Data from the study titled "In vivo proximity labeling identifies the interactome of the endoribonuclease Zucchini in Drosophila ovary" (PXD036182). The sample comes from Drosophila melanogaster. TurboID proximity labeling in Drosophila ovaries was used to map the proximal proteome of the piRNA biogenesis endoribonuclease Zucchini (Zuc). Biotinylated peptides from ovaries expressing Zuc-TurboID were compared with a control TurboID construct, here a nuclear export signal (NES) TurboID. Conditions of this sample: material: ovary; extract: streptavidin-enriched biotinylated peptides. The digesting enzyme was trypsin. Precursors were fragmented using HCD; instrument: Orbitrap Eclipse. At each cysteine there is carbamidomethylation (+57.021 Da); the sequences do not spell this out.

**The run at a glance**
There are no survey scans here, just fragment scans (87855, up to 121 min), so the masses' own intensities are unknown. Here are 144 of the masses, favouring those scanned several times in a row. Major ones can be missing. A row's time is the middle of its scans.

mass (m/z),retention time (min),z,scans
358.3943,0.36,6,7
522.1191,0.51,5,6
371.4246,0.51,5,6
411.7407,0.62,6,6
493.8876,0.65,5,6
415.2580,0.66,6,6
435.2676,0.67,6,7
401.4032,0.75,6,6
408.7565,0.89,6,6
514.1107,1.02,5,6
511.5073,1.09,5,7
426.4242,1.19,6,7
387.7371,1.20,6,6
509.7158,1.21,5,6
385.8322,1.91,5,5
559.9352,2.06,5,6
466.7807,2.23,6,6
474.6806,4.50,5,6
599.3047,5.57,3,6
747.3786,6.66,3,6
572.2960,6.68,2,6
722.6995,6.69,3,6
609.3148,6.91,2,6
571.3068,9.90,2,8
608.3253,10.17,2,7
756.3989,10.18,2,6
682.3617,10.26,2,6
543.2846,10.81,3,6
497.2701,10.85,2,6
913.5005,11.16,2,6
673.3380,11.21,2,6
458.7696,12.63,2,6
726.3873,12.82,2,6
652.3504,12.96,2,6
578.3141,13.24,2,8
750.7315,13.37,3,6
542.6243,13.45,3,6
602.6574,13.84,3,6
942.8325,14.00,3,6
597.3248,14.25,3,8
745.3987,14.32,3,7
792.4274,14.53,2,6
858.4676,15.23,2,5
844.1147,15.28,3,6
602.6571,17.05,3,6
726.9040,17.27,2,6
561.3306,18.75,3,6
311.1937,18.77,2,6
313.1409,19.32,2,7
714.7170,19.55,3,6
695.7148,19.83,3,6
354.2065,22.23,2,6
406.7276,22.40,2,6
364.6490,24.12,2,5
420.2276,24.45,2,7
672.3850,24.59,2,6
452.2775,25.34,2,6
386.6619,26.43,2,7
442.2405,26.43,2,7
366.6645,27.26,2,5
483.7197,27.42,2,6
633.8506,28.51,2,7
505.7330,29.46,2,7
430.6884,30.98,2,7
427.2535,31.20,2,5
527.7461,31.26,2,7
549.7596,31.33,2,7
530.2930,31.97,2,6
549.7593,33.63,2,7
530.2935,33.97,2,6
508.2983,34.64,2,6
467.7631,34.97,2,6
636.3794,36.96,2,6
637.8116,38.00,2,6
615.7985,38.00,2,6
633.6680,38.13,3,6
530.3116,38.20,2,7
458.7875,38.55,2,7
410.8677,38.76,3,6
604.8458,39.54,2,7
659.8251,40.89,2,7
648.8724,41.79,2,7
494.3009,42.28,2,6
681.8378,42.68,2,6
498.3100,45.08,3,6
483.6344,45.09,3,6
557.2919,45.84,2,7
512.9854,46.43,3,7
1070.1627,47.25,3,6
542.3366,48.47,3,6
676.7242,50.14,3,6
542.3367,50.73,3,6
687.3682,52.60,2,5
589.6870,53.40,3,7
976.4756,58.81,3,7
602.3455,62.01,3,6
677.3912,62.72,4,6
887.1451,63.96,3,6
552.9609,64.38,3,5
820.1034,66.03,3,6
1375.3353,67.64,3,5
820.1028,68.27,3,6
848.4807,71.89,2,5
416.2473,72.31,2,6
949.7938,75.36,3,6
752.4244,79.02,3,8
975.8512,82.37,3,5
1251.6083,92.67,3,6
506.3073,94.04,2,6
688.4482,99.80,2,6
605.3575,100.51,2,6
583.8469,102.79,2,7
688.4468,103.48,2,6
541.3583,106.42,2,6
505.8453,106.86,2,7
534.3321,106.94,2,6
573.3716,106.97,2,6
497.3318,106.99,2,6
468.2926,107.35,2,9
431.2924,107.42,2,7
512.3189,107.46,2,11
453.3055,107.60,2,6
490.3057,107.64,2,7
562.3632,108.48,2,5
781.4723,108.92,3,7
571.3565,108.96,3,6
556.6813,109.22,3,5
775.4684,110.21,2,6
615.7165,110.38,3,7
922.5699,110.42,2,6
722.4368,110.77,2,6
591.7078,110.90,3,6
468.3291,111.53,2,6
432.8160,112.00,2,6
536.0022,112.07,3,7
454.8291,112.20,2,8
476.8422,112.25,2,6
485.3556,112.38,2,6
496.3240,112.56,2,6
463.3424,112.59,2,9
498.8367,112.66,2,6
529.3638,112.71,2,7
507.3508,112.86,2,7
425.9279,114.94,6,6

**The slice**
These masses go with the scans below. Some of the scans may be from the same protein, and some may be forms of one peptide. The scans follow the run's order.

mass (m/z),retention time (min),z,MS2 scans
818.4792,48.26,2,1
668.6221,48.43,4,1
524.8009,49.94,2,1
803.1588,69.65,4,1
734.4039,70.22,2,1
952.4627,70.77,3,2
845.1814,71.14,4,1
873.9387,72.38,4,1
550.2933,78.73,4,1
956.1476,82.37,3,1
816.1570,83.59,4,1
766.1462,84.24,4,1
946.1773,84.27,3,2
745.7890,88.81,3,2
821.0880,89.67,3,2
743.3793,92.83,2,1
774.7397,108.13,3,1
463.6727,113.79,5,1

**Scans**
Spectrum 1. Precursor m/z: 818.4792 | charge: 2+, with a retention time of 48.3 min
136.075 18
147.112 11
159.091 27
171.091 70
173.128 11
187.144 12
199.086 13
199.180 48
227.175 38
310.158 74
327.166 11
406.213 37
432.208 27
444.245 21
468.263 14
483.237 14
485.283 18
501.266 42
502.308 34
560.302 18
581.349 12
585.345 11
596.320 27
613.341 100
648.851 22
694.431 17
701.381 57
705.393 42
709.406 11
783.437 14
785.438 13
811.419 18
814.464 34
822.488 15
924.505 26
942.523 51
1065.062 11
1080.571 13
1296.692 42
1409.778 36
Candidate: LIIK[Biotin]QISLGPEAK (prob. 90%)
From: GEO09167p1 (Nph, Q9VAC4)
Explained peaks:
701.381: y7
942.523: y9
199.180: a2
1296.692: y10
501.266: y5
705.393: y11++
227.175: b2
1409.778: y11
814.464: y8
596.320: internal IK[Biotin]Q
924.505: y9-H2O
648.851: y10++
444.245: y4
694.431: b4
822.488: b5
483.237: internal K[Biotin]Q
468.263: internal IK[Biotin]
581.349: internal IIK[Biotin]
147.112: y1
709.406: internal IIK[Biotin]Q

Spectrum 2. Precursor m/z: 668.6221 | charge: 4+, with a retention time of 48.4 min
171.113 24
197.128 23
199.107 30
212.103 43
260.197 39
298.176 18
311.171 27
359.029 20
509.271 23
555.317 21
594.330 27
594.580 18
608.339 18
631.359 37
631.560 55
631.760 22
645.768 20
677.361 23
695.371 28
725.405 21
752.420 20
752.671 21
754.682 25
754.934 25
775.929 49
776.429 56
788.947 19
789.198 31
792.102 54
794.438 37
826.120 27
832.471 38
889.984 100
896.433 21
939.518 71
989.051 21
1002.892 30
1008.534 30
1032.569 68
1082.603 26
Candidate: VPTPNVSVVDLTVRLGKGATYDEIK (prob. 80%) or PVTPNVSVVDLTVRLGKGATYDEIK (prob. 20%)
The peaks leave doubt about the order of one residue pair.
From: Glyceraldehyde-3-phosphate dehydrogenase 1 (Gapdh1, P07486), if the peptide is right
Explained peaks, taking the likeliest candidate:
889.984: y16++
939.518: y17++
1032.569: y19++
776.429: b8-H2O
792.102: y22+++
775.929: y14++
212.103: internal PN
260.197: y2
832.471: y15++
794.438: b8
1008.534: b10
199.107: internal PT
695.371: b7
311.171: internal PNV
594.330: y22++++
171.113: internal LG
677.361: b7-H2O
197.128: b2
509.271: b5
989.051: y18++
725.405: y13++
896.433: y8
555.317: y15+++
594.580: y22++++ iso1
608.339: b6
298.176: b3

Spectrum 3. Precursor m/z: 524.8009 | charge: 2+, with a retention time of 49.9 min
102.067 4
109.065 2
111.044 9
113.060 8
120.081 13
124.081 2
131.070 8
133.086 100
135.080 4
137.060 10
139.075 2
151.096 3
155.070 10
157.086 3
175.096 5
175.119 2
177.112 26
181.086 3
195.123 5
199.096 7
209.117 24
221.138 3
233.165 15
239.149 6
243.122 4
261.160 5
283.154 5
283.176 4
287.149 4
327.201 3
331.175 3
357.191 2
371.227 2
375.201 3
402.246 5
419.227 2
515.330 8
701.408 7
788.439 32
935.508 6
Candidate: LFSWLVQR (prob. 99%)
From: Unconventional myosin IC (Myo61F, Q23979)
Explained peaks:
788.439: y6
233.165: a2
120.081: F immonium
515.330: y4
701.408: y5
935.508: y7
261.160: b2
402.246: y3
175.119: y1

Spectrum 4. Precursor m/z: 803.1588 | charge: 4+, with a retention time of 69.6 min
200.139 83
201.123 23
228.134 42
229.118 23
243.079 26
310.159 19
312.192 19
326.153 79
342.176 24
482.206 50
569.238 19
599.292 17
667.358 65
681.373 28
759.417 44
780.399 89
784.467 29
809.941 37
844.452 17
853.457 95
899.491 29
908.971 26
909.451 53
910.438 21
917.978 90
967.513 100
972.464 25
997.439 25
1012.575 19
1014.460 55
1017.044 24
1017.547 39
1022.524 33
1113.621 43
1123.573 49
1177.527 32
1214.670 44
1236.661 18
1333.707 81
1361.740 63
Candidate: NINWASAGAEYVVESTGVFTTIDKASTHLK (prob. 99%)
From: Glyceraldehyde-3-phosphate dehydrogenase 1 (Gapdh1, P07486)
Explained peaks:
967.513: y18++
853.457: y16++
917.978: y17++
200.139: a2
1361.740: y12
1014.460: b10
1214.670: y11
759.417: y14++
1113.621: y10
228.134: b2
1017.547: y19++ iso1
809.941: y15++
1177.527: b11
899.491: y8
784.467: y7
681.373: y12++
908.971: y17-H2O++
997.439: b10-NH3
342.176: b3
1017.044: y19++
229.118: internal VE
201.123: internal VE-CO
1012.575: y9
844.452: y16-H2O++
599.292: b5

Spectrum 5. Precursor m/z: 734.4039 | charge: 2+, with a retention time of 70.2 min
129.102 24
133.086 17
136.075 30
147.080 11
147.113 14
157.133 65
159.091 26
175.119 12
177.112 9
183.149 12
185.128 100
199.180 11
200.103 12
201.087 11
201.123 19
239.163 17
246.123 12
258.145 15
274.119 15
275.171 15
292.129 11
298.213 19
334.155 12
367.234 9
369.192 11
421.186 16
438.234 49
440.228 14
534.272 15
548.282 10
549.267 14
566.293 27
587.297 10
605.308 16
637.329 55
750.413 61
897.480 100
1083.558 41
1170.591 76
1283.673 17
Candidate: ALLSWFLAQYQK (prob. 99%)
From: DNA polymerase alpha catalytic subunit (PolA1, P26019)
Explained peaks:
897.480: y7
185.128: b2
1170.591: y9
157.133: a2
750.413: y6
637.329: y5
438.234: y3
1083.558: y8
136.075: Y immonium
566.293: y4
159.091: W immonium
129.102: y1-H2O
298.213: b3
201.123: internal LS
1283.673: y10
421.186: internal SWF
534.272: internal LSWF
274.119: internal SW
258.145: y2-NH3
275.171: y2
549.267: y4-NH3
147.113: y1
246.123: internal SW-CO
334.155: internal WF
200.103: internal AQ
292.129: internal QY
548.282: y4-H2O
367.234: b4-H2O

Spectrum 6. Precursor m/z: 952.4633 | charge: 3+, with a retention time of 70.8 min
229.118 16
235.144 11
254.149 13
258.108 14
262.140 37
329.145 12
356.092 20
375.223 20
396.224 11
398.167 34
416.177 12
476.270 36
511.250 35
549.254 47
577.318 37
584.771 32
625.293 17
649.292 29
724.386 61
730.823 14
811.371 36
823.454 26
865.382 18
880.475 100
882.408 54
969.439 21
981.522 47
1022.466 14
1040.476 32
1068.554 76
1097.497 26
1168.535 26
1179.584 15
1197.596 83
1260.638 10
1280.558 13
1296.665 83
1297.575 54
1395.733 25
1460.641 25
Candidate: DPANINWASAGAEYVVESTGVFTTIDK (prob. 85%) or PDANINWASAGAEYVVESTGVFTTIDK (prob. 15%)
The peaks leave doubt about the order of one residue pair.
From: Glyceraldehyde-3-phosphate dehydrogenase 1 (Gapdh1, P07486)
Explained peaks, taking the likeliest candidate:
880.475: y8
1197.596: y11
1296.665: y12
1068.554: y10
724.386: y6
1297.575: b13
882.408: b8
981.522: y9
262.140: y2
577.318: y5
811.371: b7
476.270: y4
511.250: b5
398.167: b4
1040.476: b10
1168.535: b12
823.454: y7
1097.497: b11
1395.733: y13
1460.641: b14
969.439: b9
375.223: y3
865.382: b8-NH3
625.293: b6
229.118: internal VE
1179.584: y11-H2O
258.108: internal GAE
1022.466: b10-H2O
1280.558: b13-NH3
329.145: internal AGAE
396.224: internal PANI

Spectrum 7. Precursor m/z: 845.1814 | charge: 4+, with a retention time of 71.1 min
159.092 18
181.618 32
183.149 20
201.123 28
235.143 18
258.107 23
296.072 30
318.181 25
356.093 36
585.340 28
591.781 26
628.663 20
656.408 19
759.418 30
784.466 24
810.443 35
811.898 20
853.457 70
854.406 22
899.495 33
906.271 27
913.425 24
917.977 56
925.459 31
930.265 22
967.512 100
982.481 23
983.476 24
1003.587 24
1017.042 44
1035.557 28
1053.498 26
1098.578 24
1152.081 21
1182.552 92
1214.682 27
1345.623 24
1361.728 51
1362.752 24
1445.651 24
Against scan 4, this peptide measures about 168.09 Da heavier. Recurring here: that scan's y8, y11, y12, y14++, y16++, y17++, y18++ and y19++. Shifted by that mass: that scan's b10 to 1182.552 (b12 here), b11 to 1345.623 (b13 here).
Candidate: PANINWASAGAEYVVESTGVFTTIDKASTHLK (prob. 90%)
From: Glyceraldehyde-3-phosphate dehydrogenase 1 (Gapdh1, P07486)
Explained peaks:
967.512: y18++
1182.552: b12
853.457: y16++
917.977: y17++
1361.728: y12
1017.042: y19++
899.495: y8
925.459: b9
759.418: y14++
585.340: y5
1214.682: y11
1053.498: b11
1345.623: b13
784.466: y7
1098.578: y20++
983.476: b10 iso1
982.481: b10
258.107: internal GAE
854.406: b8
159.092: W immonium

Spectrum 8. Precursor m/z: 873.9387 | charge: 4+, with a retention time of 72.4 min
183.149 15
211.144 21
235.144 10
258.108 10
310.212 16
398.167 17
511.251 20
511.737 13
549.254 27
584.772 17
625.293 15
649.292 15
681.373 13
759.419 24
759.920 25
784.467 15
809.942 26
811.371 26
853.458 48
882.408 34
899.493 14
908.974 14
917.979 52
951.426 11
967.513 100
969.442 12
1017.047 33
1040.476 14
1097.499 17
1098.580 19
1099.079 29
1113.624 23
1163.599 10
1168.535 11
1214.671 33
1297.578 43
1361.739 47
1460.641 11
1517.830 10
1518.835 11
Relative to scan 4, this peptide measures about 283.12 Da heavier. Recurring here: scan 4's y12, y12++, y14++, y15++, y16++, y17++, y18++ and y19++. Moved by the same mass: scan 4's b2 to 511.251 (b5 here), b3 to 625.293 (b6 here), b5 to 882.408 (b8 here), b10 to 1297.578 (b13 here), b11 to 1460.641 (b14 here).
Candidate: PDANINWASAGAEYVVESTGVFTTIDKASTHLK (prob. 55%) or DPANINWASAGAEYVVESTGVFTTIDKASTHLK (prob. 20%)
The peaks leave doubt about the order of one residue pair.
Explained peaks, taking the likeliest candidate:
967.513: y18++
917.979: y17++
853.458: y16++
1361.739: y12
1297.578: b13
882.408: b8
1214.671: y11
1017.047: y19++
1099.079: y20++ iso1
809.942: y15++
811.371: b7
759.920: y14++ iso1
759.419: y14++
1113.624: y10
511.251: b5
1098.580: y20++
1097.499: b11
398.167: b4
784.467: y7
625.293: b6
899.493: y8
1040.476: b10
908.974: y17-H2O++
681.373: y12++
969.442: b9
1168.535: b12
1460.641: b14
951.426: b9-H2O
1518.835: y14 iso1
1517.830: y14
258.108: internal GAE

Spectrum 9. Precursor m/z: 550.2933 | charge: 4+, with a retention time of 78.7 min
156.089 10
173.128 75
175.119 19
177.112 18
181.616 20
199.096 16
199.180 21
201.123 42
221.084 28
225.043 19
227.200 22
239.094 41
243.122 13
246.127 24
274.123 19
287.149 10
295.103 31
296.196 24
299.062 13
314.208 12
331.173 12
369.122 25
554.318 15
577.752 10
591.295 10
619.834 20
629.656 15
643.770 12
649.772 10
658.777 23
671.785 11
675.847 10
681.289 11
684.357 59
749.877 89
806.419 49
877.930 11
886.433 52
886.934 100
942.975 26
Candidate: ISLLCLMEMTFKRSAIER (prob. 99%)
From: 26S proteasome non-ATPase regulatory subunit 13 (Rpn9, Q7KMP8)
Explained peaks:
886.934: y14++ iso1
749.877: y12++
173.128: a2
684.357: y11++
886.433: y14++
806.419: y13++
201.123: b2
942.975: y15++
296.196: b3-H2O
246.127: internal LC-CO
619.834: y10++
175.119: y1
274.123: internal LC
554.318: y9++
314.208: b3
877.930: y14-NH3++
675.847: y11-NH3++
591.295: y14+++

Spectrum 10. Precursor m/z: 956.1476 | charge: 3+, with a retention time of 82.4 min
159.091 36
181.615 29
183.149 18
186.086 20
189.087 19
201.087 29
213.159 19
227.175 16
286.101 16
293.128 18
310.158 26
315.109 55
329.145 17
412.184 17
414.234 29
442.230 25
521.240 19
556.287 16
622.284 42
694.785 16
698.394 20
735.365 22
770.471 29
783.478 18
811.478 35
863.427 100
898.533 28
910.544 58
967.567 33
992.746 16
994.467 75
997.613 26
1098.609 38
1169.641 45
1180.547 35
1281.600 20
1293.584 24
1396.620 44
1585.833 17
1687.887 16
Candidate: VLNRSQIVGMASTLDTWMGAITNMEK (prob. 99%)
From: 26S proteasome non-ATPase regulatory subunit 13 (Rpn9, Q7KMP8)
Explained peaks:
863.427: y8
994.467: y9
910.544: b8
1169.641: b11
1396.620: y12
622.284: y5
1098.609: b10
159.091: W immonium
1180.547: y10
811.478: b7
967.567: b9
735.365: y6
1281.600: y11
698.394: b6
521.240: y4
189.087: internal ST
213.159: b2
783.478: a7
1585.833: b15

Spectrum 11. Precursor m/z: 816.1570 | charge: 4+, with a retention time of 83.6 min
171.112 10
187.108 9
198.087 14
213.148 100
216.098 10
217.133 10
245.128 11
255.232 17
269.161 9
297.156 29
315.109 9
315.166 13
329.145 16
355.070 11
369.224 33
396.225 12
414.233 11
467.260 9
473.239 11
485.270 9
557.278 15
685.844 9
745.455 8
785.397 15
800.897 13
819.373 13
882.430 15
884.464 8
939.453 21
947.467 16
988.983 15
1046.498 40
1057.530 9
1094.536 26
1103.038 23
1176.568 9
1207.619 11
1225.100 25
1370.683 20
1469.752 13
Candidate: GASVVAVNDPFIDVNYMVYLFKFDSTHGR (prob. 99%)
From: Glyceraldehyde-3-phosphate dehydrogenase 1 (Gapdh1, P07486)
Explained peaks:
1046.498: y17++
297.156: b4-H2O
1094.536: y9
1225.100: y20++
1103.038: y18++
939.453: y15++
1370.683: y11
947.467: y8
329.145: internal VND
882.430: y14++
557.278: y5
988.983: y16++
198.087: b3-H2O
819.373: y7
1469.752: y12
800.897: y13++
315.166: b4
396.225: b5-H2O
414.233: b5
1207.619: y10
245.128: internal PF
473.239: internal DPFI
217.133: internal PF-CO
171.112: internal VA
216.098: b3
1176.568: y19++
685.844: y11++
467.260: b6-H2O
187.108: internal SV
485.270: b6
1057.530: b11

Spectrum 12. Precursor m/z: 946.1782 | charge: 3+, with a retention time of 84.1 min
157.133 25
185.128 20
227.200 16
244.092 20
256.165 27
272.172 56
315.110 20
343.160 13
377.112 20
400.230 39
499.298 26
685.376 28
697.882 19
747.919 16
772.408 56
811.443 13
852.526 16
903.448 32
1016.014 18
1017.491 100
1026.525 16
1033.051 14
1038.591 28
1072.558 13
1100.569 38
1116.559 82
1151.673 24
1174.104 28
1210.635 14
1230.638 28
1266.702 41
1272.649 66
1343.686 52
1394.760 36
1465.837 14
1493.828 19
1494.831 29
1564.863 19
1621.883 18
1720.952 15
Candidate: ALALDLVRGEIDQVAGVVNMSWVQPR (prob. 99%)
From: 26S proteasome non-ATPase regulatory subunit 13 (Rpn9, Q7KMP8)
Explained peaks:
1017.491: y8
1116.559: y9
1272.649: y11
772.408: y6
272.172: y2
1343.686: y12
1266.702: b12
400.230: y3
1394.760: b13
903.448: y7
1494.831: b14 iso1
685.376: y5
1038.591: b10
256.165: b3
499.298: y4
157.133: a2
1151.673: b11
244.092: internal DQ
185.128: b2
1493.828: b14
697.882: b13++
1564.863: b15
1621.883: b16
852.526: b8
1720.952: b17
1033.051: b20++
1465.837: a14
1210.635: b23-NH3++
811.443: b16++
343.160: internal DQV

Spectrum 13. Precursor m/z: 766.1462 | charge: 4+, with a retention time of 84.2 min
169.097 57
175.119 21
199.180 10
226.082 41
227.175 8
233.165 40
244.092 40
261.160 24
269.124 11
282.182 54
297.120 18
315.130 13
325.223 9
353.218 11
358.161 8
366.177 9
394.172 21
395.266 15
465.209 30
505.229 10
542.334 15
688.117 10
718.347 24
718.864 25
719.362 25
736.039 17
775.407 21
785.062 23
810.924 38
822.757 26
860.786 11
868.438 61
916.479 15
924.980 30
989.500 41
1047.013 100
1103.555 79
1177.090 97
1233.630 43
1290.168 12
Candidate: ENAPAIIFIDEIDAIATKRFDAQTGADR (prob. 99%)
From: 26S proteasome regulatory subunit 6B (CG16916, E1UIA5)
Explained peaks:
1047.013: y19++
1177.090: y21++
1103.555: y20++
868.438: y16++
169.097: internal AP
282.182: internal PAI
1233.630: y22++
989.500: y18++
226.082: b2-H2O
244.092: b2
233.165: internal IF-CO
810.924: y15++
465.209: b5-H2O
924.980: y17++
822.757: y22+++
718.864: y13++
719.362: y13++ iso1
261.160: internal IF
718.347: y7
785.062: y21+++
775.407: y14++
175.119: y1
394.172: b4-H2O
297.120: b3-H2O
736.039: y20+++
916.479: y25+++
395.266: internal PAII
542.334: internal PAIIF
315.130: b3
1290.168: y23++
353.218: internal APAI
199.180: internal II-CO
505.229: internal FIDE
227.175: internal II
358.161: internal IDE

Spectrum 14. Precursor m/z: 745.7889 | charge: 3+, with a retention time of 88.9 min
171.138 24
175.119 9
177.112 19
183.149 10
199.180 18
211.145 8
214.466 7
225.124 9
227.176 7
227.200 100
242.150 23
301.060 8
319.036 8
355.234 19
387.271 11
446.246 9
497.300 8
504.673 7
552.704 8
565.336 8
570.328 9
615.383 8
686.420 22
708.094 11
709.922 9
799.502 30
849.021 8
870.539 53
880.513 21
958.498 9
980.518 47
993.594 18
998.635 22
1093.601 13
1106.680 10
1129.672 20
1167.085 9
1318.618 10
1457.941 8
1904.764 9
Candidate: LPAKEVELLIMKALALDLVR (prob. 99%)
From: 26S proteasome non-ATPase regulatory subunit 13 (Rpn9, Q7KMP8)
Explained peaks:
870.539: y8
799.502: y7
998.635: y9
686.420: y6
880.513: b8
1129.672: y10
993.594: b9
199.180: internal LL-CO
387.271: y3
708.094: y19+++
183.149: a2
1106.680: b10
709.922: b13-H2O++
175.119: y1
211.145: b2
849.021: y15++
497.300: b9++
615.383: y5
565.336: y10++
227.176: internal LL

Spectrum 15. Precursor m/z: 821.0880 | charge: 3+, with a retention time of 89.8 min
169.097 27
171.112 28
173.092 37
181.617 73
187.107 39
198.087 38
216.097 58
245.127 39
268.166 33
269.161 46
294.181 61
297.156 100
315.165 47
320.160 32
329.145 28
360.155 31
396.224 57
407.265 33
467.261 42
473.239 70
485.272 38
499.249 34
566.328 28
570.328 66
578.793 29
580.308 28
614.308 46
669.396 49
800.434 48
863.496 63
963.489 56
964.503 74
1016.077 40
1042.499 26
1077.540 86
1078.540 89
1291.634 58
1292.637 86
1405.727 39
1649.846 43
Relative to scan 11, the neutral mass is about 800.36 Da lighter. The peaks in common include scan 11's b3, b4 and b6. Shifted by that mass: scan 11's y9 to 294.181 (y2 here), y10 to 407.265 (y3 here), y11 to 570.328 (y4 here), y12 to 669.396 (y5 here).
Candidate: GASVVAVNDPFIDVNYMVYLFK (prob. 99%)
From: Glyceraldehyde-3-phosphate dehydrogenase 1 (Gapdh1, P07486)
Explained peaks:
297.156: b4-H2O
1078.540: y8 iso1
1077.540: y8
1292.637: y10 iso1
473.239: internal DPFI
570.328: y4
294.181: y2
216.097: b3
1291.634: y10
396.224: b5-H2O
963.489: y7
669.396: y5
800.434: y6
315.165: b4
467.261: b6-H2O
245.127: internal PF
187.107: internal SV
485.272: b6
198.087: b3-H2O
407.265: y3
360.155: internal DPF
329.145: internal VND
171.112: internal VA
566.328: b7-H2O
169.097: internal SV-H2O

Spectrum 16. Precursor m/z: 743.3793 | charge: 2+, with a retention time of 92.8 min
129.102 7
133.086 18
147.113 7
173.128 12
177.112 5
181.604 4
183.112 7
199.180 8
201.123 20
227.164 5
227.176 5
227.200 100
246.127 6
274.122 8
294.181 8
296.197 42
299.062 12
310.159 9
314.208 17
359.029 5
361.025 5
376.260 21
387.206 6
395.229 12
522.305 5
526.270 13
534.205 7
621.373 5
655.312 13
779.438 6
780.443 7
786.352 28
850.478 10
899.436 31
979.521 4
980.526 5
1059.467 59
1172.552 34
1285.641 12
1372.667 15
Candidate: ISLLCLMEMTFK (prob. 99%)
From: 26S proteasome non-ATPase regulatory subunit 13 (Rpn9, Q7KMP8)
Explained peaks:
1059.467: y8
296.197: b3-H2O
1172.552: y9
899.436: y7
786.352: y6
201.123: b2
314.208: b3
1372.667: y11
655.312: y5
526.270: y4
173.128: a2
395.229: y3
1285.641: y10
294.181: y2
274.122: internal LC
199.180: internal LL-CO
183.112: b2-H2O
147.113: y1
129.102: y1-H2O
534.205: internal CLME
387.206: internal LLC
246.127: internal LC-CO
227.176: internal LL

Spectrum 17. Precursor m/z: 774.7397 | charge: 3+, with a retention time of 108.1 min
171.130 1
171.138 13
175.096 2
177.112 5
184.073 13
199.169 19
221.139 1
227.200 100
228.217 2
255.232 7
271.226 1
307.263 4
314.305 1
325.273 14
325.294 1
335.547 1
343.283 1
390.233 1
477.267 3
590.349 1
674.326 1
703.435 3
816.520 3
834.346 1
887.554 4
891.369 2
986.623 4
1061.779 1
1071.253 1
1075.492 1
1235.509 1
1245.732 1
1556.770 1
Candidate: ACTCEVIGLACVVALILSATAK selected as M+2 (prob. 90%)
From: 1-acyl-sn-glycerol-3-phosphate acyltransferase (Agpat2, Q8T9K7)
Explained peaks:
887.554: y9
986.623: y10
477.267: y5
816.520: y8
703.435: y7
891.369: b8
590.349: y6
834.346: b7
390.233: y4
1235.509: b11
1245.732: y12
1075.492: b10

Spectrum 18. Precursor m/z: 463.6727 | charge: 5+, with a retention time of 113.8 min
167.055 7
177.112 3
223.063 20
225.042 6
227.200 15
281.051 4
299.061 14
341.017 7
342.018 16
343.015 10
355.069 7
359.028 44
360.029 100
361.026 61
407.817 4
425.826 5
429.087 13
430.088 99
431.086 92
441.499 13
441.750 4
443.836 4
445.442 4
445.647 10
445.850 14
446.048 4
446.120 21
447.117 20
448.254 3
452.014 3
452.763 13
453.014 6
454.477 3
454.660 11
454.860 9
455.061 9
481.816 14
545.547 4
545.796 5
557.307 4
Candidate: unknown

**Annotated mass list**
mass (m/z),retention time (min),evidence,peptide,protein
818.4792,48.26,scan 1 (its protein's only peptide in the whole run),LIIK[Biotin]QISLGPEAK,Nph (rests on one peptide)
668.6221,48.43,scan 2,VPTPNVSVVDLTVRLGKGATYDEIK (uncertain),"Gapdh1, if the peptide is right"
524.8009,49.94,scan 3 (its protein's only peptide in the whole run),LFSWLVQR,Myo61F (rests on one peptide)
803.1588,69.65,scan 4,NINWASAGAEYVVESTGVFTTIDKASTHLK,Gapdh1
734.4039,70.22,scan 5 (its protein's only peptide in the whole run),ALLSWFLAQYQK,PolA1 (rests on one peptide)
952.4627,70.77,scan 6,DPANINWASAGAEYVVESTGVFTTIDK,Gapdh1
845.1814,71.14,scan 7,PANINWASAGAEYVVESTGVFTTIDKASTHLK,Gapdh1
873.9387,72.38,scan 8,PDANINWASAGAEYVVESTGVFTTIDKASTHLK (uncertain),-
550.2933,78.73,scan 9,ISLLCLMEMTFKRSAIER,Rpn9
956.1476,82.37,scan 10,VLNRSQIVGMASTLDTWMGAITNMEK,Rpn9
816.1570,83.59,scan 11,GASVVAVNDPFIDVNYMVYLFKFDSTHGR,Gapdh1
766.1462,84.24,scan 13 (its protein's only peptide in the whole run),ENAPAIIFIDEIDAIATKRFDAQTGADR,26S proteasome regulatory subunit 6B (E1UIA5) (rests on one peptide)
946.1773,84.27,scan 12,ALALDLVRGEIDQVAGVVNMSWVQPR,Rpn9
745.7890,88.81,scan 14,LPAKEVELLIMKALALDLVR,Rpn9
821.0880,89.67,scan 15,GASVVAVNDPFIDVNYMVYLFK,Gapdh1
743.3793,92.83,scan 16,ISLLCLMEMTFK,Rpn9
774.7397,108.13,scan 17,ACTCEVIGLACVVALILSATAK selected as M+2,Agpat2
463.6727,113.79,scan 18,unlabelled,-

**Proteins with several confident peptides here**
- Scans 4, 6, 7, 11 and 15: 5 peptides of Glyceraldehyde-3-phosphate dehydrogenase 1 (Gapdh1, P07486). These scans cover residues 24-52 and 78-110 of its 332 residues. Scan 2 may belong here too.
- Scans 9, 10, 12, 14 and 16: 5 peptides of 26S proteasome non-ATPase regulatory subunit 13 (Rpn9, Q7KMP8). These scans cover residues 277-294 and 307-370 of its 382 residues.